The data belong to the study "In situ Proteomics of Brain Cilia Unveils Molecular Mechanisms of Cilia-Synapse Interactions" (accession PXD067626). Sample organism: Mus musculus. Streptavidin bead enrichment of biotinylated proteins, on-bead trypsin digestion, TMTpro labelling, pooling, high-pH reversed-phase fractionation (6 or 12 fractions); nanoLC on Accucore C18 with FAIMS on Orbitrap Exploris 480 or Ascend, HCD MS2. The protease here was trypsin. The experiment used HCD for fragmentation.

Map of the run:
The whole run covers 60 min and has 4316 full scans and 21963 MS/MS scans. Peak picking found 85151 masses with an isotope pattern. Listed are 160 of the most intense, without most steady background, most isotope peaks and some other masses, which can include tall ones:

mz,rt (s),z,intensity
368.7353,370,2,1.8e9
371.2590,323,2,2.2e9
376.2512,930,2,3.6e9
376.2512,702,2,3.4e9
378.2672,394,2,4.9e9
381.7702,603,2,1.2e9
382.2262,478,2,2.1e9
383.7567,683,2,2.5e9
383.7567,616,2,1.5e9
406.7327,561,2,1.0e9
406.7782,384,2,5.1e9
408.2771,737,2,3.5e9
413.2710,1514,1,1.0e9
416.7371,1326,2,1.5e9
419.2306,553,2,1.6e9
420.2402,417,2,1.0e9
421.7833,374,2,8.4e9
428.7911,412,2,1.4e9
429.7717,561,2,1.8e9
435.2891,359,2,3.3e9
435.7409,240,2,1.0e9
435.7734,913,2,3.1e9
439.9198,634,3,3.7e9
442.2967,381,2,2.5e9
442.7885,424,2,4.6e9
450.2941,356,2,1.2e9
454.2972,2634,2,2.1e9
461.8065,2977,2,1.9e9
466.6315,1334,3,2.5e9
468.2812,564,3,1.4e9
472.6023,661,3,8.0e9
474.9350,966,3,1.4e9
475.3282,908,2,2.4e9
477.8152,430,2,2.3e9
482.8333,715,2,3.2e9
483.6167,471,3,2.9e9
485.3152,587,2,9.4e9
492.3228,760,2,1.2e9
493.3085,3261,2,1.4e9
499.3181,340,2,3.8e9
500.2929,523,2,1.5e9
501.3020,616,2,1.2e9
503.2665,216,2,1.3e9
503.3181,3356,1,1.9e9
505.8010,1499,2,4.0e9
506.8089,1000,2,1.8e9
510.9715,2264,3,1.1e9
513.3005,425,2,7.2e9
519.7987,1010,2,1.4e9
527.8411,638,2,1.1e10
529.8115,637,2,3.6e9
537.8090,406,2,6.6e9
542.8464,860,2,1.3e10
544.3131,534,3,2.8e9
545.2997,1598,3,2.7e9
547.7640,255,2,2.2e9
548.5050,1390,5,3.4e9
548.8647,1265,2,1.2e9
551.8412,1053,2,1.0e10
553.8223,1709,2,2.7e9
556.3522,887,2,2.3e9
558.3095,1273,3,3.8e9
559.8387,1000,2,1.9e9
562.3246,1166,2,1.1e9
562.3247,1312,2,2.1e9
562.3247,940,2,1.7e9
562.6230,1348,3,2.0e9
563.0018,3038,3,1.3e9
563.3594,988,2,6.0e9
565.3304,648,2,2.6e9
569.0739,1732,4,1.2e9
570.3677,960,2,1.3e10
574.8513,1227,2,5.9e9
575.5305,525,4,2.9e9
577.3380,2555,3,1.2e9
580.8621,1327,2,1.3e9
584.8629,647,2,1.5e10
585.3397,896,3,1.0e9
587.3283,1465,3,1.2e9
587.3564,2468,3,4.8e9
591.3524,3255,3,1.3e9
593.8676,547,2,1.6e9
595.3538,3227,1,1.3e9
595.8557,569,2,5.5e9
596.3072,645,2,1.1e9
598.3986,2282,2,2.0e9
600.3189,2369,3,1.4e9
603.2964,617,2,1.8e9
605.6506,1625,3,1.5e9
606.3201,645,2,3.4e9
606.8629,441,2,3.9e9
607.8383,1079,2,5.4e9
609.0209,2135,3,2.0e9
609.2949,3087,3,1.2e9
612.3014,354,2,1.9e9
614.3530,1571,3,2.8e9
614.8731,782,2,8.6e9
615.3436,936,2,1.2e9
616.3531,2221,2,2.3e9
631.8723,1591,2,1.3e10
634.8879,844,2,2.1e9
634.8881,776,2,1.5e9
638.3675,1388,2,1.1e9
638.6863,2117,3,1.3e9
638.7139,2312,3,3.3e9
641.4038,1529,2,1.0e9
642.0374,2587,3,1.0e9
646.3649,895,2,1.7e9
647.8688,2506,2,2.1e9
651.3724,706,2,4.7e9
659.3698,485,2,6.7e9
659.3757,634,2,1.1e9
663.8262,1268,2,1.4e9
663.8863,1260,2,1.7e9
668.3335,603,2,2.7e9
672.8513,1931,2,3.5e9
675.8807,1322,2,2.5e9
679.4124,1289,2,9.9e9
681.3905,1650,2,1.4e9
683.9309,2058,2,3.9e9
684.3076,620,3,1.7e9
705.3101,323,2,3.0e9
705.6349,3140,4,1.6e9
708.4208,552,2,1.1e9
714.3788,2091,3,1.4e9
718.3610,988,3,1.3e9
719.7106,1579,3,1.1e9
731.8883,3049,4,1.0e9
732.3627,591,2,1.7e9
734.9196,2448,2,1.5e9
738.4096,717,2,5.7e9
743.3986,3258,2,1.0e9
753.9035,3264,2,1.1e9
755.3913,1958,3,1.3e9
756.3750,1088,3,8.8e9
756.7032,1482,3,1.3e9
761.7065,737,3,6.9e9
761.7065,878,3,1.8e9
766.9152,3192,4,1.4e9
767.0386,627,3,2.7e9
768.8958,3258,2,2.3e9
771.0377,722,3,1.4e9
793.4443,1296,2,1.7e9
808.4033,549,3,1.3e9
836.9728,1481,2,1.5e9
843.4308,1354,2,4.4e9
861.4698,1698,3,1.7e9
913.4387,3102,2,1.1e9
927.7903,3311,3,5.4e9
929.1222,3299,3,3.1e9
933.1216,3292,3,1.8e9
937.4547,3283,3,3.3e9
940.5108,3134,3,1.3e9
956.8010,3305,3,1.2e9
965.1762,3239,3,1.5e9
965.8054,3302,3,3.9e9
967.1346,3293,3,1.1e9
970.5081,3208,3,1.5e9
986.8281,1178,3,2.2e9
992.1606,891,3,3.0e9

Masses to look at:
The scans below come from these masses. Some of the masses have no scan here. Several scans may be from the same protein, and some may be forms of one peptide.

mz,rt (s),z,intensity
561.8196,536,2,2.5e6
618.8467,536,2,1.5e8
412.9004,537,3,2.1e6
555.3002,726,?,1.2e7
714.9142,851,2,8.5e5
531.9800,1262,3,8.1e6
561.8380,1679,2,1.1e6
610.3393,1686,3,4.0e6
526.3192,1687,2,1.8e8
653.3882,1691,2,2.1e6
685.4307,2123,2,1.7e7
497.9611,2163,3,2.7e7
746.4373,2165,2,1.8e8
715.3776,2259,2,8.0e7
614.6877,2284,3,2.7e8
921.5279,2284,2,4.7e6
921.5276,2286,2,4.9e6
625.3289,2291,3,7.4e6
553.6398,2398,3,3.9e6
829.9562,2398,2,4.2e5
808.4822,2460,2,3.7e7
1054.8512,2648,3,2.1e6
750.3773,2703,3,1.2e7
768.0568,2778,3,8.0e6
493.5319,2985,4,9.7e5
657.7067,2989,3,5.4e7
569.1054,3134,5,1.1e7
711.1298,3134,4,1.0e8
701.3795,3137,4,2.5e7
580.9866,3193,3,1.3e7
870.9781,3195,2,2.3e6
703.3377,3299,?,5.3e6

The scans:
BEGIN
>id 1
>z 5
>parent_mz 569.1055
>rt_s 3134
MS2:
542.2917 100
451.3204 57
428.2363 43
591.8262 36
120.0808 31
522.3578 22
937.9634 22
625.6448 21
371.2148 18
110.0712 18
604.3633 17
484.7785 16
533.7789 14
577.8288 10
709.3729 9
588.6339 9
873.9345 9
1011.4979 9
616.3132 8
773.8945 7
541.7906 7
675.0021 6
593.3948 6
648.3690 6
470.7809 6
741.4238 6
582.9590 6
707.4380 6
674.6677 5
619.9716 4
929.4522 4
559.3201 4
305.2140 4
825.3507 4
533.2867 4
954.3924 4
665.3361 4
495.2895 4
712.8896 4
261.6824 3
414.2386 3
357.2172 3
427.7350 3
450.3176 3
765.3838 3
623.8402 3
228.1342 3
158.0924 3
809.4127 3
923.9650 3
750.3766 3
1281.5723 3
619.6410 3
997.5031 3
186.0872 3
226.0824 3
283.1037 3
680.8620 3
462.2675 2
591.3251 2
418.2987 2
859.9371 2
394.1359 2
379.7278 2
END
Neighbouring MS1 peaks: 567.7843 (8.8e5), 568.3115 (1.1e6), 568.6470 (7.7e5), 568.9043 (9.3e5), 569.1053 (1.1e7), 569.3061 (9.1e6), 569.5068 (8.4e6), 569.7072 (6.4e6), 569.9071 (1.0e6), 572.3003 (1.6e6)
Fragment annotation:
| m/z | ion |
|---|---|
| 451.3204 | y1 +K[TMTpro] |
| 522.3578 | y2 +A |
| 261.6824 | y2++ |
| 593.3948 | y3 +A |
| 707.4380 | y4 +N |
| 623.8402 | y8++ |
| 680.8620 | y9++ +N |
| 709.3729 | y10++ +G |
| 773.8945 | y11++ +E |
| 418.2987 | b1 +[TMTpro]-L |
| 604.3633 | b3 +GE |
| 741.4238 | b4 +H |
| 371.2148 | b4++ |
| 428.2363 | b5++ +N |
| 484.7785 | b6++ +I |
| 542.2917 | b7++ +D |
| 591.8262 | b8++ +V |
| 648.3690 | b9++ +L |
| 712.8896 | b10++ +E |
| 873.9345 | b13++ +GNE[Cation:Na] |
| 937.9634 | b14++ +Q |
| 1011.4979 | b15++ +F |
| 765.3838 | y11-NH3++ |
| 533.2867 | b7-H2O++ |
| 533.7789 | b7-NH3++ |
| 929.4522 | b14-NH3++ |
| 158.0924 | int(NA-CO) |
| 186.0872 | int(NA) |
| 228.1342 | int(NI) |
| 394.1359 | int(NE[Cation:Na]Q) |
| 110.0712 | immonium H |
| 120.0808 | immonium F |
| 305.2140 | whole tag |
Rank 1: [TMTpro]-LGEHNIDVLEGNEQFINAAK[TMTpro], carrying a sodium ion in place of a proton (+21.982 Da) at an undetermined site
Conf.: 0.90

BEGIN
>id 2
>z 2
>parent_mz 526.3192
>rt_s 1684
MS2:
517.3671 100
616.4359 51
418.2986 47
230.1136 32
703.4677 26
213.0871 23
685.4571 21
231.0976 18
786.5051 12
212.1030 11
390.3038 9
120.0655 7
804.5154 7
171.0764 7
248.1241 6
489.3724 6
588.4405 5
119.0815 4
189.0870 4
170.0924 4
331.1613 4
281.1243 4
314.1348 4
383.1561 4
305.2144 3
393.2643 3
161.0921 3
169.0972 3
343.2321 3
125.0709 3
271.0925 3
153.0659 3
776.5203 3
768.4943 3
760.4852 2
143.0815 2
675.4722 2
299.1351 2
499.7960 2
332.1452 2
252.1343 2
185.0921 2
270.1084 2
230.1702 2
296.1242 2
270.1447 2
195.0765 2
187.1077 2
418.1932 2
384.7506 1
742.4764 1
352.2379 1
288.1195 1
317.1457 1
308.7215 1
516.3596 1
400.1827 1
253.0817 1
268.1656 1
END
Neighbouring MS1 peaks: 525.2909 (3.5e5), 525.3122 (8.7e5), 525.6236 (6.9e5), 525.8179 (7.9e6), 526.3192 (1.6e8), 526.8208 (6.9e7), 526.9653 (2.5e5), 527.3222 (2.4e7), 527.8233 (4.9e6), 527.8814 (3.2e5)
Fragment annotation:
| m/z | ion |
|---|---|
| 120.0655 | y1 +T |
| 248.1241 | y2 +Q |
| 418.2986 | b1 +[TMTpro]-L |
| 517.3671 | b2 +V |
| 616.4359 | b3 +V |
| 703.4677 | b4 +S |
| 804.5154 | b5 +T |
| 230.1136 | y2-H2O |
| 231.0976 | y2-NH3 |
| 331.1613 | y3-H2O |
| 332.1452 | y3-NH3 |
| 418.1932 | y4-H2O |
| 685.4571 | b4-H2O |
| 786.5051 | b5-H2O |
| 390.3038 | a1 |
| 489.3724 | a2 |
| 588.4405 | a3 |
| 675.4722 | a4 |
| 776.5203 | a5 |
| 161.0921 | int(ST-CO) |
| 169.0972 | int(VS-H2O) |
| 171.0764 | int(ST-H2O) |
| 187.1077 | int(VS) |
| 189.0870 | int(ST) |
| 299.1351 | int(STQ-H2O) |
| 317.1457 | int(STQ) |
| 305.2144 | whole tag |
Rank 1: [TMTpro]-LVVSTQT
Conf.: 0.99

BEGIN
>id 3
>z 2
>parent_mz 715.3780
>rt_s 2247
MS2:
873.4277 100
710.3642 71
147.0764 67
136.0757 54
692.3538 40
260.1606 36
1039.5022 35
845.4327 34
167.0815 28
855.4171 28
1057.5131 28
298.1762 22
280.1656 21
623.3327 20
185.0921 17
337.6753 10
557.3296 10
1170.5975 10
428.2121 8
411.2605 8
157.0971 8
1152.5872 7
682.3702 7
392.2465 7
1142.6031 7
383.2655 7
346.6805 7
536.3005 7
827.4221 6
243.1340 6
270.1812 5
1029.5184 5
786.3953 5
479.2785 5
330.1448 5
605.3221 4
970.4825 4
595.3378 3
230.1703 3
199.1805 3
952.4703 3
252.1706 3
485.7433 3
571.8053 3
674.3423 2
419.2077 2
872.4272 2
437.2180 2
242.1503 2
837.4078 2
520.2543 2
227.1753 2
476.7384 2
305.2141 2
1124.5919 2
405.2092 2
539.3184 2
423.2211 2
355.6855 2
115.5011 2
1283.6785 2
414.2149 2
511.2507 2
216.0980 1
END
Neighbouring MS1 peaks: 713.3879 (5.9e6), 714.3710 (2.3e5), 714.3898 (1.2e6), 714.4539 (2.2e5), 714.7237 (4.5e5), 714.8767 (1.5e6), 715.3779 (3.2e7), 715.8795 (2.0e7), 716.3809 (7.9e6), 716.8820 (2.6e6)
Fragment annotation:
| m/z | ion |
|---|---|
| 147.0764 | y1 +Q |
| 260.1606 | y2 +L |
| 557.3296 | y5 +PSL |
| 392.2465 | b1 +[TMTpro]-S |
| 479.2785 | b2 +S |
| 536.3005 | b3 +G |
| 623.3327 | b4 +S |
| 710.3642 | b5 +S |
| 873.4277 | b6 +Y |
| 970.4825 | b7 +P |
| 1057.5131 | b8 +S |
| 1170.5975 | b9 +L |
| 1283.6785 | b10 +L |
| 242.1503 | y2-H2O |
| 243.1340 | y2-NH3 |
| 539.3184 | y5-H2O |
| 605.3221 | b4-H2O |
| 692.3538 | b5-H2O |
| 855.4171 | b6-H2O |
| 952.4703 | b7-H2O |
| 1039.5022 | b8-H2O |
| 1152.5872 | b9-H2O |
| 595.3378 | a4 |
| 682.3702 | a5 |
| 845.4327 | a6 |
| 1029.5184 | a8 |
| 1142.6031 | a9 |
| 157.0971 | int(PS-CO) |
| 167.0815 | int(PS-H2O) |
| 185.0921 | int(PS) |
| 199.1805 | int(LL-CO) |
| 227.1753 | int(LL) |
| 280.1656 | int(PSL-H2O) |
| 298.1762 | int(PSL) |
| 411.2605 | int(PSLL) |
| 136.0757 | immonium Y |
| 305.2141 | whole tag |
Rank 1: [TMTpro]-SSGSSYPSLLQ
Conf.: 0.99

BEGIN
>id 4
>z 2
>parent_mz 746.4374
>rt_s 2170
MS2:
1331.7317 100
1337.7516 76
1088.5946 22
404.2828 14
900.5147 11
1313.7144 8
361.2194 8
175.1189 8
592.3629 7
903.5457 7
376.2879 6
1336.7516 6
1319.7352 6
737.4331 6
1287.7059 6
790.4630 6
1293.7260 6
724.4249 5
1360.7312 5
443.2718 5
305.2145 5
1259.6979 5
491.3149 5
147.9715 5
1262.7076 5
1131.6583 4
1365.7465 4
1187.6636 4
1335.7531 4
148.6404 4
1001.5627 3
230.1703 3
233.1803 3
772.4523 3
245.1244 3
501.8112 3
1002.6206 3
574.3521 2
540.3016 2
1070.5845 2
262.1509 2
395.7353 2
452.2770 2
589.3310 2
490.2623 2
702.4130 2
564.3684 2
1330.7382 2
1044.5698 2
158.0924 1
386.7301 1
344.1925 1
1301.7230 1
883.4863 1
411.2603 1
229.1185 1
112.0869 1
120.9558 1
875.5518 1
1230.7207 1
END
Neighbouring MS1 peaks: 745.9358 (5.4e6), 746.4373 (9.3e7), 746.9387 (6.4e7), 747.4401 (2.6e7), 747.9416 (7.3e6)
Fragment annotation:
| m/z | ion |
|---|---|
| 175.1189 | y1 +R |
| 262.1509 | y2 +S |
| 361.2194 | y3 +V |
| 490.2623 | y4 +E |
| 589.3310 | y5 +V |
| 702.4130 | y6 +L |
| 900.5147 | y8 +PT |
| 1001.5627 | y9 +T |
| 1088.5946 | y10 +S |
| 404.2828 | b1 +[TMTpro]-V |
| 491.3149 | b2 +S |
| 592.3629 | b3 +T |
| 790.4630 | b5 +PT |
| 903.5457 | b6 +L |
| 1002.6206 | b7 +V |
| 1131.6583 | b8 +E |
| 1230.7207 | b9 +V |
| 158.0924 | y1-NH3 |
| 245.1244 | y2-NH3 |
| 344.1925 | y3-NH3 |
| 883.4863 | y8-NH3 |
| 1070.5845 | y10-H2O |
| 574.3521 | b3-H2O |
| 772.4523 | b5-H2O |
| 376.2879 | a1 |
| 564.3684 | a3 |
| 875.5518 | a6 |
| 737.4331 | parent-H2O++ |
| 411.2603 | int(PTLV) |
| 540.3016 | int(PTLVE) |
| 112.0869 | immonium R-NH3 |
| 305.2145 | whole tag |
Rank 1: [TMTpro]-VSTPTLVEVSR
Conf.: 0.99

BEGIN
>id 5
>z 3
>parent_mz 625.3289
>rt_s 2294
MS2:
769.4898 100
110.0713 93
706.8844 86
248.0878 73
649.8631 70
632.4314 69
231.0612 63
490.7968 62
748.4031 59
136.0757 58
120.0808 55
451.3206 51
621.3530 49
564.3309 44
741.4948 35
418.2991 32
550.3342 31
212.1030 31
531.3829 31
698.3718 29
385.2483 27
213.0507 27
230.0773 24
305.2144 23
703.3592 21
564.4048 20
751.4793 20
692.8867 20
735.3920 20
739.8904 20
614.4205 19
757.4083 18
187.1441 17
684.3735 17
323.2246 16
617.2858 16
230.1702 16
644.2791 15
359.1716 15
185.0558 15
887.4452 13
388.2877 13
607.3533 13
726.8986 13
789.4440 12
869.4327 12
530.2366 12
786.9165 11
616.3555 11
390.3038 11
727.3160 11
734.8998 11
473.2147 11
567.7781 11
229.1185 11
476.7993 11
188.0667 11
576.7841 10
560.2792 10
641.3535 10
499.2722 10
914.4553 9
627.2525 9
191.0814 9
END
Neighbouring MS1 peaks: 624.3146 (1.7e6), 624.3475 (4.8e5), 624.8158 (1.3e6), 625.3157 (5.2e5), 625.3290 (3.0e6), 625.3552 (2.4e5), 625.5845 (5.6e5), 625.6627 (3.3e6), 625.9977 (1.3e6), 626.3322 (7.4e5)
Fragment annotation:
| m/z | ion |
|---|---|
| 248.0878 | y2 +DN |
| 418.2991 | b1 +[TMTpro]-I |
| 531.3829 | b2 +I |
| 632.4314 | b3 +T |
| 769.4898 | b4 +H |
| 385.2483 | b4++ |
| 490.7968 | b6++ +PN |
| 564.3309 | b7++ +F |
| 621.3530 | b8++ +N |
| 649.8631 | b9++ +G |
| 706.8844 | b10++ +N |
| 757.4083 | b11++ +T |
| 230.0773 | y2-H2O |
| 231.0612 | y2-NH3 |
| 614.4205 | b3-H2O |
| 751.4793 | b4-H2O |
| 641.3535 | b9-NH3++ |
| 698.3718 | b10-NH3++ |
| 748.4031 | b11-H2O++ |
| 390.3038 | a1 |
| 741.4948 | a4 |
| 212.1030 | int(PN) |
| 229.1185 | int(LD) |
| 359.1716 | int(PNF) |
| 473.2147 | int(PNFN) |
| 530.2366 | int(PNFNG) |
| 644.2791 | int(PNFNGN) |
| 110.0713 | immonium H |
| 120.0808 | immonium F |
| 305.2144 | whole tag |
Rank 1: [TMTpro]-IITHPNFNGNTLDN
Conf.: 0.99

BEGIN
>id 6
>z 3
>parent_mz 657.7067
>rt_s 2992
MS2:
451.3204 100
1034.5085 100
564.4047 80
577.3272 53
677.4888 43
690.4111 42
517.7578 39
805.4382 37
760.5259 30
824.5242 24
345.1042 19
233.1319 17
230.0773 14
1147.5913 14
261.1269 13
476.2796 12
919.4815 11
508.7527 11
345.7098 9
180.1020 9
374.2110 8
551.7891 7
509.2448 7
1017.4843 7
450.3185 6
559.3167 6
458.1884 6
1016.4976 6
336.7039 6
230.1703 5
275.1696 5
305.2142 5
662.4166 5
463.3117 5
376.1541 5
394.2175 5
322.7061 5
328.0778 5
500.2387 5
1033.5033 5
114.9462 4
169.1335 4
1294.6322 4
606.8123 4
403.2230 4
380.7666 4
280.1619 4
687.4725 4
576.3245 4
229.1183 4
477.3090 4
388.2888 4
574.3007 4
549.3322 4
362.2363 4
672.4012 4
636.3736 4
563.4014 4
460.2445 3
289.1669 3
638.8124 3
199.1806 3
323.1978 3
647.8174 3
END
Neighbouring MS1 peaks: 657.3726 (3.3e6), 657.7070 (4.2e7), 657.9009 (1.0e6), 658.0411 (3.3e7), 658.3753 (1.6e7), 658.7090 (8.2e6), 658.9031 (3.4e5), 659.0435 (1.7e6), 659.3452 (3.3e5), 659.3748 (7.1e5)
Fragment annotation:
| m/z | ion |
|---|---|
| 451.3204 | y1 +K[TMTpro] |
| 564.4047 | y2 +I |
| 677.4888 | y3 +L |
| 824.5242 | y4 +M[Oxidation] |
| 362.2363 | b1 +[TMTpro]-G |
| 476.2796 | b2 +N |
| 577.3272 | b3 +T |
| 690.4111 | b4 +L |
| 805.4382 | b5 +D |
| 919.4815 | b6 +N |
| 1034.5085 | b7 +D |
| 1147.5913 | b8 +I |
| 1294.6322 | b9 +M[Oxidation] |
| 760.5259 | y4-CH4SO |
| 559.3167 | b3-H2O |
| 672.4012 | b4-H2O |
| 1016.4976 | b7-H2O |
| 1017.4843 | b7-NH3 |
| 549.3322 | a3 |
| 662.4166 | a4 |
| 636.3736 | parent-CH4SO+++ |
| 229.1183 | int(LD) |
| 230.0773 | int(DN) |
| 233.1319 | int(IM[Oxidation]-CO) |
| 261.1269 | int(IM[Oxidation]) |
| 345.1042 | int(DND) |
| 374.2110 | int(IM[Oxidation]L) |
| 376.1541 | int(DIM[Oxidation]) |
| 458.1884 | int(LDND) |
| 305.2142 | whole tag |
Rank 1: [TMTpro]-GNTLDNDIM[Oxidation]LIK[TMTpro]
Conf.: 0.99

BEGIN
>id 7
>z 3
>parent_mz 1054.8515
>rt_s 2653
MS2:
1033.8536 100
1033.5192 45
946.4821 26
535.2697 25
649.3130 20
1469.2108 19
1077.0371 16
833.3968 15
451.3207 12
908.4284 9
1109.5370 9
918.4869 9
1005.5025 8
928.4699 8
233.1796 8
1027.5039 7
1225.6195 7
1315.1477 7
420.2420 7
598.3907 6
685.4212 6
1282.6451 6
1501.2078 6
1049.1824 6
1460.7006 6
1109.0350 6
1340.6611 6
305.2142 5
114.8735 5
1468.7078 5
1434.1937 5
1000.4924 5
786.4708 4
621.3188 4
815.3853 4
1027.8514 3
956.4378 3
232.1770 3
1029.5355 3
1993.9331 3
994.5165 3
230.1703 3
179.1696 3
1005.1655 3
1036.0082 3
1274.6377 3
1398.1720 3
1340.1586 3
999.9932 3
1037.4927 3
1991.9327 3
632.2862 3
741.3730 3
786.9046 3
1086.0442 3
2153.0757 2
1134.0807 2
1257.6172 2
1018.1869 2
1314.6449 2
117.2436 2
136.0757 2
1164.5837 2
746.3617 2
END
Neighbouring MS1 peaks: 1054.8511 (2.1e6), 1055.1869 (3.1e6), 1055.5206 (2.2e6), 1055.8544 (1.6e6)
Fragment annotation:
| m/z | ion |
|---|---|
| 451.3207 | y1 +K[TMTpro] |
| 598.3907 | y2 +F |
| 685.4212 | y3 +S |
| 786.4708 | y4 +T |
| 1164.5837 | y7 +AM[Oxidation]C[Carbamidomethyl] |
| 1257.6172 | y19++ |
| 1314.6449 | y20++ +N |
| 420.2420 | b1 +[TMTpro]-D |
| 535.2697 | b2 +D |
| 649.3130 | b3 +N |
| 746.3617 | b4 +P |
| 833.3968 | b5 +S |
| 946.4821 | b6 +L |
| 786.9046 | b11++ |
| 999.9932 | b15++ |
| 1109.0350 | b17++ +AM[Oxidation] |
| 1029.5355 | y6-CH4SO |
| 2153.0757 | y16-CH4SO |
| 1225.6195 | y19-CH4SO++ |
| 1282.6451 | y20-CH4SO++ |
| 632.2862 | b3-NH3 |
| 815.3853 | b5-H2O |
| 928.4699 | b6-H2O |
| 621.3188 | a3 |
| 918.4869 | a6 |
| 1033.5192 | parent-CH4SO+++ |
| 1049.1824 | parent-NH3+++ |
| 305.2142 | whole tag |
| 1000.4924 | b15++ isotope |
| 1033.8536 | parent-CH4SO+++ isotope |
| 1109.5370 | b17++ isotope |
| 1315.1477 | y20++ isotope |
Rank 1: [TMTpro]-DDNPSLPPFERPEAEAM[Oxidation]C[Carbamidomethyl]TSFK[TMTpro]
Conf.: 0.99

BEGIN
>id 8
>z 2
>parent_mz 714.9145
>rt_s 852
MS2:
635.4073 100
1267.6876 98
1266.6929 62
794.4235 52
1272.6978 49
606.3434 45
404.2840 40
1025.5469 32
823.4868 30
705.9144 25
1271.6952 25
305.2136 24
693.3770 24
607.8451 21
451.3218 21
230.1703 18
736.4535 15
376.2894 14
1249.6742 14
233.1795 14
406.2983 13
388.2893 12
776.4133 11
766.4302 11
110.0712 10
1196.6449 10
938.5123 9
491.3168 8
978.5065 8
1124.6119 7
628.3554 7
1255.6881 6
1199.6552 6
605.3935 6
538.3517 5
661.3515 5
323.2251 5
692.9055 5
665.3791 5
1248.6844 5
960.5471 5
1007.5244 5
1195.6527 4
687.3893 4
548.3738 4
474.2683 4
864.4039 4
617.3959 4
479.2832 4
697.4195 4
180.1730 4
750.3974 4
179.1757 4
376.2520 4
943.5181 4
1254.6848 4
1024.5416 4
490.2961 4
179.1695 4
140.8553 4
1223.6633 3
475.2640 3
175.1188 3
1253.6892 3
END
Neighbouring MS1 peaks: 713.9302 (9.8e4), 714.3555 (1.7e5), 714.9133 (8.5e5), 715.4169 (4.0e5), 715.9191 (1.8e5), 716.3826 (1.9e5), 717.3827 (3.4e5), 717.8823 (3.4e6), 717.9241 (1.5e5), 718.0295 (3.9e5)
Fragment annotation:
| m/z | ion |
|---|---|
| 451.3218 | y1 +K[TMTpro] |
| 538.3517 | y2 +S |
| 635.4073 | y3 +P |
| 736.4535 | y4 +T |
| 823.4868 | y5 +S |
| 938.5123 | y6 +D |
| 1025.5469 | y7 +S |
| 404.2840 | b1 +[TMTpro]-V |
| 491.3168 | b2 +S |
| 606.3434 | b3 +D |
| 693.3770 | b4 +S |
| 794.4235 | b5 +T |
| 978.5065 | b7 +PS |
| 617.3959 | y3-H2O |
| 776.4133 | b5-H2O |
| 376.2894 | a1 |
| 665.3791 | a4 |
| 766.4302 | a5 |
| 705.9144 | parent-H2O++ |
| 305.2136 | whole tag |
Rank 1: [TMTpro]-VSDSTPSK[TMTpro]
Conf.: 0.99

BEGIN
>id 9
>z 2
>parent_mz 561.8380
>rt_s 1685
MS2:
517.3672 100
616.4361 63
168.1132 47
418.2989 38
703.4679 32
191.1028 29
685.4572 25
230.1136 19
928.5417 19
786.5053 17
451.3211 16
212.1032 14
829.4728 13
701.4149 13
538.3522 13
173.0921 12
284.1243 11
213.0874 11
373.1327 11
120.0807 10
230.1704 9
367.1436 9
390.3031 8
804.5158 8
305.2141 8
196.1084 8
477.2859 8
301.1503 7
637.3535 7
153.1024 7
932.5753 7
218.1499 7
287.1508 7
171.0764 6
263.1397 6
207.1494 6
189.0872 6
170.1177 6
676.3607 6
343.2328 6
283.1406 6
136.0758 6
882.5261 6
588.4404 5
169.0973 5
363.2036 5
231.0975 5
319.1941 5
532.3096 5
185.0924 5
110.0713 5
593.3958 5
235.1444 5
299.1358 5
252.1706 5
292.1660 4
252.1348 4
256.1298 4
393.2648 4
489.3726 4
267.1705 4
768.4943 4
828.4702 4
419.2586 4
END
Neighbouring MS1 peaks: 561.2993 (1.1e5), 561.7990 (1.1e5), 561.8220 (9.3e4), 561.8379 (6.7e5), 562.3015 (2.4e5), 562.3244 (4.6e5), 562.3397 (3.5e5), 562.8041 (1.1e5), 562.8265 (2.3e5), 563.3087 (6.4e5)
Relative to scan 2, the neutral mass is about 71.04 Da heavier. Shared peaks include scan 2's b1, b2, b3, b4 and b5. Moved by the same mass: that scan's y1 to 191.1028 (y2 here).
Fragment annotation:
| m/z | ion |
|---|---|
| 191.1028 | y2 +TA |
| 418.2989 | b1 +[TMTpro]-L |
| 517.3672 | b2 +V |
| 616.4361 | b3 +V |
| 703.4679 | b4 +S |
| 804.5158 | b5 +T |
| 932.5753 | b6 +Q |
| 173.0921 | y2-H2O |
| 301.1503 | y3-H2O |
| 685.4572 | b4-H2O |
| 786.5053 | b5-H2O |
| 390.3031 | a1 |
| 489.3726 | a2 |
| 588.4404 | a3 |
| 171.0764 | int(ST-H2O) |
| 189.0872 | int(ST) |
| 212.1032 | int(TQ-H2O) |
| 230.1136 | int(TQ) |
| 305.2141 | whole tag |
Rank 1: [TMTpro]-LVVSTQTA
Conf.: 0.99

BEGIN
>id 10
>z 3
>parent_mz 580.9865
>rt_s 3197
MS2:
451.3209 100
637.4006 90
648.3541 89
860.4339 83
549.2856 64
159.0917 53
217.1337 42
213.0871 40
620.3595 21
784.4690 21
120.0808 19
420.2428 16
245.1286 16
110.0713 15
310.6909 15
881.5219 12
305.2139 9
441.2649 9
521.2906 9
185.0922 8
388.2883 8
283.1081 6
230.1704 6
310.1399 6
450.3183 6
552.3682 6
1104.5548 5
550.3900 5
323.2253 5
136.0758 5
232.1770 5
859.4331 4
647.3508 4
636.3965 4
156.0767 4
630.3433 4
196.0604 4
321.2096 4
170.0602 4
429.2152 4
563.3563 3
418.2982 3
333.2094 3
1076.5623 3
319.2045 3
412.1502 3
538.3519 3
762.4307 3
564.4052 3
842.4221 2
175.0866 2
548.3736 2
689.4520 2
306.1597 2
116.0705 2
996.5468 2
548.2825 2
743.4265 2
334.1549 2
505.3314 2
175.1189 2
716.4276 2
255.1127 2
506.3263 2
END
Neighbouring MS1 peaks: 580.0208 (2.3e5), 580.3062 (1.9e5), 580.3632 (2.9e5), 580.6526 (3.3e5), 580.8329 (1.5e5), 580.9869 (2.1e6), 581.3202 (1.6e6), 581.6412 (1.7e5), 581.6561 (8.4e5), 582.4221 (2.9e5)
Fragment annotation:
| m/z | ion |
|---|---|
| 451.3209 | y1 +K[TMTpro] |
| 637.4006 | y2 +W |
| 319.2045 | y2++ |
| 784.4690 | y3 +F |
| 881.5219 | y4 +P |
| 441.2649 | y4++ |
| 996.5468 | y5 +D |
| 420.2428 | b1 +[TMTpro]-D |
| 549.2856 | b2 +E |
| 648.3541 | b3 +V |
| 860.4339 | b5 +PD |
| 1104.5548 | b7 +PF |
| 310.6909 | y2-NH3++ |
| 630.3433 | b3-H2O |
| 842.4221 | b5-H2O |
| 521.2906 | a2 |
| 620.3595 | a3 |
| 1076.5623 | a7 |
| 185.0922 | int(PD-CO) |
| 213.0871 | int(PD) |
| 217.1337 | int(PF-CO) |
| 245.1286 | int(PF) |
| 306.1597 | int(FW-CO) |
| 310.1399 | int(PDP) |
| 334.1549 | int(FW) |
| 120.0808 | immonium F |
| 159.0917 | immonium W |
| 305.2139 | whole tag |
Rank 1: [TMTpro]-DEVPDPFWK[TMTpro]
Conf.: 0.99

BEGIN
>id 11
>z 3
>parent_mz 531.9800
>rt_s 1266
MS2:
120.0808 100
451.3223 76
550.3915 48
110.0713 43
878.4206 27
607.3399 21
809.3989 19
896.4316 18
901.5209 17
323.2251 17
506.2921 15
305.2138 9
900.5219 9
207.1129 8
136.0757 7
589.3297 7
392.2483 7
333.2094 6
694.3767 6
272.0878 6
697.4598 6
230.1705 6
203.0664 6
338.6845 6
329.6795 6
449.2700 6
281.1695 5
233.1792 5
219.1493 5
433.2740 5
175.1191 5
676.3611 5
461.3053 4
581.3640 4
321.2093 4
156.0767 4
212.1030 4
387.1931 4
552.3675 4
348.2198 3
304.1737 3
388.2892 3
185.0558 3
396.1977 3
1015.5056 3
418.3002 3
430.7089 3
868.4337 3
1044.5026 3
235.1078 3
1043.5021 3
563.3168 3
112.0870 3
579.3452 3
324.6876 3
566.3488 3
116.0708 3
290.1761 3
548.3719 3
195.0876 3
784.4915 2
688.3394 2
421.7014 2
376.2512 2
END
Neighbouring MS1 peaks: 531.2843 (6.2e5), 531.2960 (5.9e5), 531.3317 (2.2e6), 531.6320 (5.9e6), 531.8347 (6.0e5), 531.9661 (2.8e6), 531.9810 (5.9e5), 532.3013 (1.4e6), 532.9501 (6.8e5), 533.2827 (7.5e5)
Fragment annotation:
| m/z | ion |
|---|---|
| 451.3223 | y1 +K[TMTpro] |
| 566.3488 | y2 +D |
| 333.2094 | y3++ +V |
| 418.3002 | b1 +[TMTpro]-I |
| 581.3640 | b2 +Y |
| 110.0713 | immonium H |
| 136.0757 | immonium Y |
| 305.2138 | whole tag |
Rank 1: [TMTpro]-IYHPNVDK[TMTpro]
Conf.: 0.30

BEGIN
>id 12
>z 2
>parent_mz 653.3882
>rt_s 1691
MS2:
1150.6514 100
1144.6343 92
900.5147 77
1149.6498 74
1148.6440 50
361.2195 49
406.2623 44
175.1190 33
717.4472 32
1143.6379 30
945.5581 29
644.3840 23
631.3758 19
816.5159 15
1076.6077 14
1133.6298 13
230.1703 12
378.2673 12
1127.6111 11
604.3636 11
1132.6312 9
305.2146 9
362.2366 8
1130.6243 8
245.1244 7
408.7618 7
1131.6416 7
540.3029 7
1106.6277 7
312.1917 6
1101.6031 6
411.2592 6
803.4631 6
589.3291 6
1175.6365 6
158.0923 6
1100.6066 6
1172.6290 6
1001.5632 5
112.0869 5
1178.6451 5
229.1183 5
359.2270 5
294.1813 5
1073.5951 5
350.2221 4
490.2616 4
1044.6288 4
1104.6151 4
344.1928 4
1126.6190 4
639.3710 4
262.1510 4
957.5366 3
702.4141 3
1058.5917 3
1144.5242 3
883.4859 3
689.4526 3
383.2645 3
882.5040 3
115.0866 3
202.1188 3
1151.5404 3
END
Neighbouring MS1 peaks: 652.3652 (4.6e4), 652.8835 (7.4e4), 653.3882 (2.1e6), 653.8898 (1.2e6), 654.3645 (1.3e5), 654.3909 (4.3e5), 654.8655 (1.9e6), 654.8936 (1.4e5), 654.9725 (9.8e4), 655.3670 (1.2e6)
Against scan 4, this peptide measures about 186.10 Da lighter. Recurring here: scan 4's y1, y2, y3, y4, y5, y6 and y8. Shifted by that mass: scan 4's b3 to 406.2623 (b1 here), b5 to 604.3636 (b3 here), b6 to 717.4472 (b4 here), b7 to 816.5159 (b5 here), b8 to 945.5581 (b6 here).
Fragment annotation:
| m/z | ion |
|---|---|
| 175.1190 | y1 +R |
| 262.1510 | y2 +S |
| 361.2195 | y3 +V |
| 490.2616 | y4 +E |
| 589.3291 | y5 +V |
| 702.4141 | y6 +L |
| 803.4631 | y7 +T |
| 900.5147 | y8 +P |
| 406.2623 | b1 +[TMTpro]-T |
| 604.3636 | b3 +PT |
| 717.4472 | b4 +L |
| 816.5159 | b5 +V |
| 945.5581 | b6 +E |
| 1044.6288 | b7 +V |
| 158.0923 | y1-NH3 |
| 245.1244 | y2-NH3 |
| 344.1928 | y3-NH3 |
| 882.5040 | y8-H2O |
| 883.4859 | y8-NH3 |
| 378.2673 | a1 |
| 689.4526 | a4 |
| 644.3840 | parent-H2O++ |
| 294.1813 | int(PTL-H2O) |
| 312.1917 | int(PTL) |
| 411.2592 | int(PTLV) |
| 540.3029 | int(PTLVE) |
| 639.3710 | int(PTLVEV) |
| 112.0869 | immonium R-NH3 |
| 305.2146 | whole tag |
Rank 1: [TMTpro]-TPTLVEVSR
Conf.: 0.99

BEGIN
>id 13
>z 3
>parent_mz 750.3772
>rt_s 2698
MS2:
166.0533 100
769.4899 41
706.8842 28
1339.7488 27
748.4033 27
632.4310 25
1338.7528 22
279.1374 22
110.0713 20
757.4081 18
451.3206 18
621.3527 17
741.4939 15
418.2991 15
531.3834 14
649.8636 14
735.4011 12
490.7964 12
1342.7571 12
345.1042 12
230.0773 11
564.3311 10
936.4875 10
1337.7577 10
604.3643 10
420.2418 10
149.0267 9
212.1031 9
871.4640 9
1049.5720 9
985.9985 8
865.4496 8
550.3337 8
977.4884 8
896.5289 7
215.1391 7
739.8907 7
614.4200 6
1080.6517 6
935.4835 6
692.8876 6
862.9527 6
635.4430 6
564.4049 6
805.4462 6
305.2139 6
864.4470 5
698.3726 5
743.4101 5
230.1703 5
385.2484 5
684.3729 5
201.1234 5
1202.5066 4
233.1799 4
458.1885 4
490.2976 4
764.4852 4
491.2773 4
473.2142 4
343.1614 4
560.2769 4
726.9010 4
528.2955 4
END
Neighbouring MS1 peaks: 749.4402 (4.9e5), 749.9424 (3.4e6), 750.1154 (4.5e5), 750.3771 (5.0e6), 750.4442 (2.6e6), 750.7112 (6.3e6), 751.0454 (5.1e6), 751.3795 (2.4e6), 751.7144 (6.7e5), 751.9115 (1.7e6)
Against scan 5, this peptide measures about 375.14 Da heavier. The peaks in common include scan 5's b4, b4++, b6++, b7++, b8++, b9++, b10++ and b11++.
Fragment annotation:
| m/z | ion |
|---|---|
| 166.0533 | y1 +M[Oxidation] |
| 279.1374 | y2 +I |
| 418.2991 | b1 +[TMTpro]-I |
| 531.3834 | b2 +I |
| 632.4310 | b3 +T |
| 769.4899 | b4 +H |
| 385.2484 | b4++ |
| 490.7964 | b6++ +PN |
| 564.3311 | b7++ +F |
| 621.3527 | b8++ +N |
| 649.8636 | b9++ +G |
| 706.8842 | b10++ +N |
| 757.4081 | b11++ +T |
| 871.4640 | b13++ +LD |
| 985.9985 | b15++ +ND |
| 215.1391 | y2-CH4SO |
| 614.4200 | b3-H2O |
| 698.3726 | b10-NH3++ |
| 748.4033 | b11-H2O++ |
| 862.9527 | b13-NH3++ |
| 977.4884 | b15-NH3++ |
| 741.4939 | a4 |
| 212.1031 | int(PN) |
| 230.0773 | int(DN) |
| 343.1614 | int(LDN) |
| 345.1042 | int(DND) |
| 458.1885 | int(LDND) |
| 473.2142 | int(PNFN) |
| 110.0713 | immonium H |
| 305.2139 | whole tag |
Rank 1: [TMTpro]-IITHPNFNGNTLDNDIM[Oxidation]
Conf.: 0.99

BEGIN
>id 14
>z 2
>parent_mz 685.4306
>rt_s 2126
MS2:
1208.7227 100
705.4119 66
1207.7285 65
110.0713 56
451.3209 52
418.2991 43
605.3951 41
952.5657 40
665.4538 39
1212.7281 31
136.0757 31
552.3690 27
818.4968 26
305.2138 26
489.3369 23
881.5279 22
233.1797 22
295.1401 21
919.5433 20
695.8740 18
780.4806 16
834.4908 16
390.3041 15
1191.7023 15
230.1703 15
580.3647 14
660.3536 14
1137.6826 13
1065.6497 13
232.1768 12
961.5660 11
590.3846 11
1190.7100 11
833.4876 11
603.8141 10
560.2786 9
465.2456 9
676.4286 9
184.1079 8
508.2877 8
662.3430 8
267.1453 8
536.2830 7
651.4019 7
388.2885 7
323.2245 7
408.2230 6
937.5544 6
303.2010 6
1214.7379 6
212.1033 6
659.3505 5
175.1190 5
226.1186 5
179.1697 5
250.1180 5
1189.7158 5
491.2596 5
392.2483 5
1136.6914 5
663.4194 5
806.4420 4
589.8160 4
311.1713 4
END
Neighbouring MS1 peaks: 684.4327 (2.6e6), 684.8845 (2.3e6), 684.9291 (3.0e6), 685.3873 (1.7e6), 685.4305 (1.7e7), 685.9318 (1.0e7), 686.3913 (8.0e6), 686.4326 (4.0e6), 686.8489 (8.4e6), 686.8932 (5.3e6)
Fragment annotation:
| m/z | ion |
|---|---|
| 451.3209 | y1 +K[TMTpro] |
| 552.3690 | y2 +T |
| 665.4538 | y3 +L |
| 780.4806 | y4 +D |
| 881.5279 | y5 +T |
| 952.5657 | y6 +A |
| 418.2991 | b1 +[TMTpro]-L |
| 489.3369 | b2 +A |
| 590.3846 | b3 +T |
| 705.4119 | b4 +D |
| 818.4968 | b5 +L |
| 919.5433 | b6 +T |
| 390.3041 | a1 |
| 676.4286 | parent-H2O++ |
| 305.2138 | whole tag |
Rank 1: [TMTpro]-LATDLTK[TMTpro]
Conf.: 0.99

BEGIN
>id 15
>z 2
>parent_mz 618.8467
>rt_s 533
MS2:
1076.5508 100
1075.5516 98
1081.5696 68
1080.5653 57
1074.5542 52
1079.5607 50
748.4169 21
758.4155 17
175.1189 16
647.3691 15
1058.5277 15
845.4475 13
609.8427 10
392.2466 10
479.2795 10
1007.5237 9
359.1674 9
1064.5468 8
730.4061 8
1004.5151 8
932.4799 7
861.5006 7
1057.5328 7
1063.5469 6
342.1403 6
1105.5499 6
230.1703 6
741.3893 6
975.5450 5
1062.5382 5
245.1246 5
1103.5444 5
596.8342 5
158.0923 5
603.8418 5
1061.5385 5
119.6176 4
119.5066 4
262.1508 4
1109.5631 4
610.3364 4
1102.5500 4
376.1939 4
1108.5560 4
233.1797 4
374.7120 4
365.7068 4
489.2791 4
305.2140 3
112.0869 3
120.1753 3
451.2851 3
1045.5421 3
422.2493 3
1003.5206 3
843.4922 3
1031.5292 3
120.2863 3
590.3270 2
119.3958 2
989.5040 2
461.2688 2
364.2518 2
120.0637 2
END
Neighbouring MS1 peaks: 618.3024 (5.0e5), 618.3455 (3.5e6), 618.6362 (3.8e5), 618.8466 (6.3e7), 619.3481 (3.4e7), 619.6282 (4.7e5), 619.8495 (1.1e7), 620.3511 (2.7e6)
Fragment annotation:
| m/z | ion |
|---|---|
| 175.1189 | y1 +R |
| 262.1508 | y2 +S |
| 376.1939 | y3 +N |
| 489.2791 | y4 +L |
| 590.3270 | y5 +T |
| 758.4155 | y7 +PA |
| 845.4475 | y8 +S |
| 392.2466 | b1 +[TMTpro]-S |
| 479.2795 | b2 +S |
| 647.3691 | b4 +PA |
| 748.4169 | b5 +T |
| 861.5006 | b6 +L |
| 975.5450 | b7 +N |
| 158.0923 | y1-NH3 |
| 245.1246 | y2-NH3 |
| 359.1674 | y3-NH3 |
| 741.3893 | y7-NH3 |
| 461.2688 | b2-H2O |
| 730.4061 | b5-H2O |
| 843.4922 | b6-H2O |
| 1045.5421 | b8-NH3 |
| 364.2518 | a1 |
| 451.2851 | a2 |
| 609.8427 | parent-H2O++ |
| 610.3364 | parent-NH3++ |
| 112.0869 | immonium R-NH3 |
| 305.2140 | whole tag |
Rank 1: [TMTpro]-SSPATLNSR
Conf.: 0.99

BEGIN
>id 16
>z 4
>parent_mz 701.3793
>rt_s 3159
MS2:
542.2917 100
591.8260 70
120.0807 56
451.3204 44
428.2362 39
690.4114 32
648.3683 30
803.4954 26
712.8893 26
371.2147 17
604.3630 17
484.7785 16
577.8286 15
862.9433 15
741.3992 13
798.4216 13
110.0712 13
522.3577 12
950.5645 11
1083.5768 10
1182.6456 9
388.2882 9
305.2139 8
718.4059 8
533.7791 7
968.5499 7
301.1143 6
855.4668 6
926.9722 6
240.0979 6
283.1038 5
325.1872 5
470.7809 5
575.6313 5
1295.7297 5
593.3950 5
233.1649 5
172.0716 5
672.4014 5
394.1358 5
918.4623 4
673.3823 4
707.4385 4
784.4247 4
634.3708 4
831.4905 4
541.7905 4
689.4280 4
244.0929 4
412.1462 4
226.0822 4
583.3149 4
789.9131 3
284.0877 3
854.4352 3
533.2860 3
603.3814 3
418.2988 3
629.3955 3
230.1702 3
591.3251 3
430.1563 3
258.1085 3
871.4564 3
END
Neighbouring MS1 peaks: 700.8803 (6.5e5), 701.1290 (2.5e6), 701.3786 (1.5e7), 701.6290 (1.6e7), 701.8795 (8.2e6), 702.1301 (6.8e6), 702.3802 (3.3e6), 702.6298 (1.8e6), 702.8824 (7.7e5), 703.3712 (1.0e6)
Against scan 1, this peptide measures about 39.00 Da lighter. Shared peaks include scan 1's b6++, b7++, b8++, b9++, b10++, y1, y2 and y3.
Fragment annotation:
| m/z | ion |
|---|---|
| 451.3204 | y1 +K[TMTpro] |
| 522.3577 | y2 +A |
| 593.3950 | y3 +A |
| 690.4114 | y4 +N[Ammonia-loss] |
| 803.4954 | y5 +I |
| 950.5645 | y6 +F |
| 418.2988 | b1 +[TMTpro]-L |
| 604.3630 | b3 +GE |
| 371.2147 | b4++ +H |
| 855.4668 | b5 +N |
| 428.2362 | b5++ |
| 968.5499 | b6 +I |
| 484.7785 | b6++ |
| 1083.5768 | b7 +D |
| 542.2917 | b7++ |
| 1182.6456 | b8 +V |
| 591.8260 | b8++ |
| 1295.7297 | b9 +L |
| 648.3683 | b9++ |
| 712.8893 | b10++ +E |
| 741.3992 | b11++ +G |
| 798.4216 | b12++ +N |
| 862.9433 | b13++ +E |
| 926.9722 | b14++ +Q |
| 672.4014 | y4-H2O |
| 673.3823 | y4-NH3 |
| 533.2860 | b7-H2O++ |
| 533.7791 | b7-NH3++ |
| 583.3149 | b8-NH3++ |
| 789.9131 | b12-NH3++ |
| 854.4352 | b13-NH3++ |
| 918.4623 | b14-NH3++ |
| 172.0716 | int(GN) |
| 226.0822 | int(NE-H2O) |
| 240.0979 | int(N[Ammonia-loss]AA) |
| 244.0929 | int(NE) |
| 258.1085 | int(EQ) |
| 283.1038 | int(EGN-H2O) |
| 301.1143 | int(EGN) |
| 430.1563 | int(EGNE) |
| 110.0712 | immonium H |
| 120.0807 | immonium F |
| 305.2139 | whole tag |
Rank 1: [TMTpro]-LGEHNIDVLEGNEQFIN[Ammonia-loss]AAK[TMTpro]
Conf.: 0.75

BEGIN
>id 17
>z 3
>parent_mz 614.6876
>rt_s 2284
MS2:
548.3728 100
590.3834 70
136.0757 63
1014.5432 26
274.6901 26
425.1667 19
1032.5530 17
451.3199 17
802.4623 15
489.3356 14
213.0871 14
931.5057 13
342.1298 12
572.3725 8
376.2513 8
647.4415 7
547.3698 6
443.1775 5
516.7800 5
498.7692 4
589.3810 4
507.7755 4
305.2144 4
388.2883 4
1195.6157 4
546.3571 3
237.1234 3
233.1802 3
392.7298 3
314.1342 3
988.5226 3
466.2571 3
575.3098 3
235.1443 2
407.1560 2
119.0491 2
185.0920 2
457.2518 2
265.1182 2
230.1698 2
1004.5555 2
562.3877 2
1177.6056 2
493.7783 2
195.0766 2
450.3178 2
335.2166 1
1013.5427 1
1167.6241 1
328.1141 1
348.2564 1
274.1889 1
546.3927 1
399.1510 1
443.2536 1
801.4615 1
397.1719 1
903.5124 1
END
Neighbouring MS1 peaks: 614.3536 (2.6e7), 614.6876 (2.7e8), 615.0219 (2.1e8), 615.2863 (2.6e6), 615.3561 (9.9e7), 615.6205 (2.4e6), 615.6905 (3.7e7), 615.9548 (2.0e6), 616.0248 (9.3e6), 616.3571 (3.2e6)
Fragment annotation:
| m/z | ion |
|---|---|
| 451.3199 | y1 +K[TMTpro] |
| 548.3728 | y2 +P |
| 274.6901 | y2++ |
| 647.4415 | y3 +V |
| 376.2513 | b1 +[TMTpro]-A |
| 489.3356 | b2 +L |
| 590.3834 | b3 +T |
| 802.4623 | b5 +PD |
| 931.5057 | b6 +E |
| 1032.5530 | b7 +T |
| 1195.6157 | b8 +Y |
| 572.3725 | b3-H2O |
| 1014.5432 | b7-H2O |
| 1177.6056 | b8-H2O |
| 348.2564 | a1 |
| 562.3877 | a3 |
| 903.5124 | a6 |
| 1004.5555 | a7 |
| 1167.6241 | a8 |
| 185.0920 | int(PD-CO) |
| 213.0871 | int(PD) |
| 237.1234 | int(TY-CO) |
| 265.1182 | int(TY) |
| 314.1342 | int(TPD) |
| 342.1298 | int(PDE) |
| 443.1775 | int(TPDE) |
| 136.0757 | immonium Y |
| 305.2144 | whole tag |
Rank 1: [TMTpro]-ALTPDETYVPK[TMTpro]
Conf.: 0.99

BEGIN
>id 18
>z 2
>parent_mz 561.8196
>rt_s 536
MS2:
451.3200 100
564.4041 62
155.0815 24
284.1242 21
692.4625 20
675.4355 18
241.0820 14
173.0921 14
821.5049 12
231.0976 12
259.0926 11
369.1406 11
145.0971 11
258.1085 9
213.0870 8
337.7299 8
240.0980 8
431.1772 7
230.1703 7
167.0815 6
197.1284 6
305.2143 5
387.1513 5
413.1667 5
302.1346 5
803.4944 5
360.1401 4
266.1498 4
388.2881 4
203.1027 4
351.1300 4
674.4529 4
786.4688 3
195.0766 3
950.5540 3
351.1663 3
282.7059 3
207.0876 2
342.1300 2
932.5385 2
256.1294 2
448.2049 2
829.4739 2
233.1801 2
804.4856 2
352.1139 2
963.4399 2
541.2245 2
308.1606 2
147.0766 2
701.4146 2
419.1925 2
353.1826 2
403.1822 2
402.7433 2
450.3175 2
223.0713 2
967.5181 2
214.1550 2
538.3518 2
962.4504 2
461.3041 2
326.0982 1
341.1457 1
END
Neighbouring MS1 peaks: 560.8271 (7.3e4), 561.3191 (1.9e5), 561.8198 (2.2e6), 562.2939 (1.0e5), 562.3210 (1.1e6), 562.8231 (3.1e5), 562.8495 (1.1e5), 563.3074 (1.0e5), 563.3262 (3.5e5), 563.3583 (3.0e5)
Fragment annotation:
| m/z | ion |
|---|---|
| 451.3200 | y1 +K[TMTpro] |
| 564.4041 | y2 +L |
| 692.4625 | y3 +Q |
| 821.5049 | y4 +E |
| 950.5540 | y5 +E |
| 173.0921 | b2 +AT |
| 302.1346 | b3 +E |
| 431.1772 | b4 +E |
| 674.4529 | y3-H2O |
| 675.4355 | y3-NH3 |
| 803.4944 | y4-H2O |
| 804.4856 | y4-NH3 |
| 402.7433 | y4-NH3++ |
| 932.5385 | y5-H2O |
| 155.0815 | b2-H2O |
| 284.1242 | b3-H2O |
| 413.1667 | b4-H2O |
| 541.2245 | b5-H2O |
| 145.0971 | a2 |
| 403.1822 | a4 |
| 203.1027 | int(TE-CO) |
| 213.0870 | int(TE-H2O) |
| 231.0976 | int(TE) |
| 240.0980 | int(EQ-H2O) |
| 241.0820 | int(EE-H2O) |
| 258.1085 | int(EQ) |
| 259.0926 | int(EE) |
| 342.1300 | int(TEE-H2O) |
| 360.1401 | int(TEE) |
| 369.1406 | int(EEQ-H2O) |
| 387.1513 | int(EEQ) |
| 305.2143 | whole tag |
Rank 1: ATEEQLK[TMTpro]
Conf.: 0.99

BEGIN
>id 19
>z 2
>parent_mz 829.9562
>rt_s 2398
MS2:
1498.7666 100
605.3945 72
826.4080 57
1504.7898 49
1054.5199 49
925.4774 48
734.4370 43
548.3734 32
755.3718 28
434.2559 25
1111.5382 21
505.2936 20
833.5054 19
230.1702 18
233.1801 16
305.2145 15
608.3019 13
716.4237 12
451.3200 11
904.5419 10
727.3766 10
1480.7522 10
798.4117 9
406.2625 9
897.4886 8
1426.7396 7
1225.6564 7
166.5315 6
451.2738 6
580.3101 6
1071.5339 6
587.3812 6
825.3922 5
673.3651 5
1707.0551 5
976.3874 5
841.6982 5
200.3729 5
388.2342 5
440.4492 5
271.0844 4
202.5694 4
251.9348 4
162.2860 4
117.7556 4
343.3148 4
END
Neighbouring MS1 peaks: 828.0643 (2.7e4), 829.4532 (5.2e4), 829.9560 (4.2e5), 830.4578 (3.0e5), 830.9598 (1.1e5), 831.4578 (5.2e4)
Fragment annotation:
| m/z | ion |
|---|---|
| 451.3200 | y1 +K[TMTpro] |
| 548.3734 | y2 +P |
| 605.3945 | y3 +G |
| 734.4370 | y4 +E |
| 833.5054 | y5 +V |
| 904.5419 | y6 +A |
| 1225.6564 | y9 +ACF |
| 434.2559 | b1 +[TMTpro]-E |
| 505.2936 | b2 +A |
| 608.3019 | b3 +C |
| 755.3718 | b4 +F |
| 826.4080 | b5 +A |
| 925.4774 | b6 +V |
| 1054.5199 | b7 +E |
| 1111.5382 | b8 +G |
| 587.3812 | y3-H2O |
| 716.4237 | y4-H2O |
| 406.2625 | a1 |
| 580.3101 | a3 |
| 727.3766 | a4 |
| 798.4117 | a5 |
| 897.4886 | a6 |
| 305.2145 | whole tag |
Rank 1: [TMTpro]-EACFAVEGPK[TMTpro]
Conf.: 0.99

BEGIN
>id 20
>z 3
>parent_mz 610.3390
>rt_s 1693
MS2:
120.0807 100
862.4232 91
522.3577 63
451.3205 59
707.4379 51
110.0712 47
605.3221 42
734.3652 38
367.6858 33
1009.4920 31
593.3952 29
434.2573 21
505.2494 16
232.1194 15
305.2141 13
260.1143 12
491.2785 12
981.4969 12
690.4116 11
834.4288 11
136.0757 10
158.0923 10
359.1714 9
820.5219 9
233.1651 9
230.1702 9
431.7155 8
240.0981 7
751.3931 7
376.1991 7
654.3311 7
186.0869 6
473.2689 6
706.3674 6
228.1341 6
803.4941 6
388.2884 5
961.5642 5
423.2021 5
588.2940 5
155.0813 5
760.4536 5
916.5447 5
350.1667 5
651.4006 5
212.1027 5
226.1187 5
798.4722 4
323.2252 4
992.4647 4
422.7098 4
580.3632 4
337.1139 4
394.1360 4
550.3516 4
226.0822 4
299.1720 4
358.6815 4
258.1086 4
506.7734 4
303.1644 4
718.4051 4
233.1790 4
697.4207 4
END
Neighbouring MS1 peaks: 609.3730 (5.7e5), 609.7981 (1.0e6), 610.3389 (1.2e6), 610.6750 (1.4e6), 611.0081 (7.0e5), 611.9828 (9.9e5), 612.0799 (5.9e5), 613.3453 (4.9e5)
Against scan 1, this peptide measures about 1012.50 Da lighter. Recurring here: scan 1's y1, y2, y3 and y4.
Fragment annotation:
| m/z | ion |
|---|---|
| 451.3205 | y1 +K[TMTpro] |
| 522.3577 | y2 +A |
| 593.3952 | y3 +A |
| 707.4379 | y4 +N |
| 820.5219 | y5 +I |
| 434.2573 | b1 +[TMTpro]-E |
| 491.2785 | b2 +G |
| 605.3221 | b3 +N |
| 734.3652 | b4 +E |
| 862.4232 | b5 +Q |
| 1009.4920 | b6 +F |
| 690.4116 | y4-NH3 |
| 803.4941 | y5-NH3 |
| 473.2689 | b2-H2O |
| 588.2940 | b3-NH3 |
| 992.4647 | b6-NH3 |
| 706.3674 | a4 |
| 834.4288 | a5 |
| 981.4969 | a6 |
| 158.0923 | int(NA-CO) |
| 186.0869 | int(NA) |
| 228.1341 | int(IN) |
| 240.0981 | int(EQ-H2O) |
| 258.1086 | int(EQ) |
| 299.1720 | int(INA) |
| 120.0807 | immonium F |
| 305.2141 | whole tag |
Rank 1: [TMTpro]-EGNEQFINAAK[TMTpro]
Conf.: 0.99

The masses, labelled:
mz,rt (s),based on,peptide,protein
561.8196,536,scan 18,ATEEQLK[TMTpro],"ALB of Bos taurus (or a close relative), a contaminant"
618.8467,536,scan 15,[TMTpro]-SSPATLNSR,"Trypsin (P00761) of Sus scrofa, a contaminant"
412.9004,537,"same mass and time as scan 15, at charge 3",[TMTpro]-SSPATLNSR,"Trypsin (P00761) of Sus scrofa, a contaminant"
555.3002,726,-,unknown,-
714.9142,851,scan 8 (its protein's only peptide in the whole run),[TMTpro]-VSDSTPSK[TMTpro],Peak1 (rests on one peptide)
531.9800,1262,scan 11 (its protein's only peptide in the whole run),[TMTpro]-IYHPNVDK[TMTpro] (only a guess),"Ube2n, if the peptide is right (rests on one peptide)"
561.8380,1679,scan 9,[TMTpro]-LVVSTQTA,"ALB of Bos taurus, a contaminant"
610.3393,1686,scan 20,[TMTpro]-EGNEQFINAAK[TMTpro],"Trypsin (P00761) of Sus scrofa, a contaminant"
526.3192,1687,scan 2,[TMTpro]-LVVSTQT,"ALB of Bos taurus (or a close relative), a contaminant"
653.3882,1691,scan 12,[TMTpro]-TPTLVEVSR,"ALB of Bos taurus, a contaminant"
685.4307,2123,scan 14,[TMTpro]-LATDLTK[TMTpro],Alb
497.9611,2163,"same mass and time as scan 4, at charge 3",[TMTpro]-VSTPTLVEVSR,"ALB of Bos taurus, a contaminant"
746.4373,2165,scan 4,[TMTpro]-VSTPTLVEVSR,"ALB of Bos taurus, a contaminant"
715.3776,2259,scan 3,[TMTpro]-SSGSSYPSLLQ,"Trypsin (P00761) of Sus scrofa, a contaminant"
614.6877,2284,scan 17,[TMTpro]-ALTPDETYVPK[TMTpro],"ALB of Bos taurus, a contaminant"
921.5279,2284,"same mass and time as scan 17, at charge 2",[TMTpro]-ALTPDETYVPK[TMTpro],"ALB of Bos taurus, a contaminant"
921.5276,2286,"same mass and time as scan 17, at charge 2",[TMTpro]-ALTPDETYVPK[TMTpro],"ALB of Bos taurus, a contaminant"
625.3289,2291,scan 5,[TMTpro]-IITHPNFNGNTLDN,"Trypsin (P00761) of Sus scrofa, a contaminant"
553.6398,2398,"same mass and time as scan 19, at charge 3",[TMTpro]-EACFAVEGPK[TMTpro],"ALB of Bos taurus, a contaminant"
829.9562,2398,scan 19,[TMTpro]-EACFAVEGPK[TMTpro],"ALB of Bos taurus, a contaminant"
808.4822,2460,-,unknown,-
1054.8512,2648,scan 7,[TMTpro]-DDNPSLPPFERPEAEAM[Oxidation]C[Carbamidomethyl]TSFK[TMTpro],Alb
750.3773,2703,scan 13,[TMTpro]-IITHPNFNGNTLDNDIM[Oxidation],"Trypsin (P00761) of Sus scrofa, a contaminant"
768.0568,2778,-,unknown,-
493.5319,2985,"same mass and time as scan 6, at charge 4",[TMTpro]-GNTLDNDIM[Oxidation]LIK[TMTpro],"Trypsin (P00761) of Sus scrofa, a contaminant"
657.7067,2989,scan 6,[TMTpro]-GNTLDNDIM[Oxidation]LIK[TMTpro],"Trypsin (P00761) of Sus scrofa, a contaminant"
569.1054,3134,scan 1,"[TMTpro]-LGEHNIDVLEGNEQFINAAK[TMTpro], carrying a sodium ion in place of a proton (+21.982 Da) at an undetermined site","Trypsin (P00761) of Sus scrofa, a contaminant"
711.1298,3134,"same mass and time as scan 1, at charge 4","[TMTpro]-LGEHNIDVLEGNEQFINAAK[TMTpro] and a sodium ion in place of a proton (+21.982 Da), position not fixed by the fragments","Trypsin (P00761) of Sus scrofa, a contaminant"
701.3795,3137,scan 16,[TMTpro]-LGEHNIDVLEGNEQFIN[Ammonia-loss]AAK[TMTpro] (uncertain),"Trypsin (P00761) of Sus scrofa, a contaminant, if the peptide is right"
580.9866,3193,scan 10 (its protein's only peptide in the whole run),[TMTpro]-DEVPDPFWK[TMTpro],Dao (rests on one peptide)
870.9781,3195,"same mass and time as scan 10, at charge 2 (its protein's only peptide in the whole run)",[TMTpro]-DEVPDPFWK[TMTpro],Dao (rests on one peptide)
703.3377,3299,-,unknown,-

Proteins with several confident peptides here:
- Scans 1, 3, 5, 6, 13, 15 and 20: 7 peptides of Trypsin (P00761, Sus scrofa), a common contaminant. These scans cover residues 58-97, 99-107 and 134-144 of its 231 residues. Scan 16 may belong here too.
- Scans 2, 4, 9, 12, 17, 18 and 19: 7 peptides of Albumin (ALB, P02769, Bos taurus), a common contaminant. These scans cover residues 441-451, 513-523, 562-568 and 588-605 of its 607 residues. 2 of the peptides could also come from a close relative.
- Scans 7 and 14: 2 peptides of Albumin (Alb, P07724). These scans cover residues 131-152 and 258-264 of its 608 residues.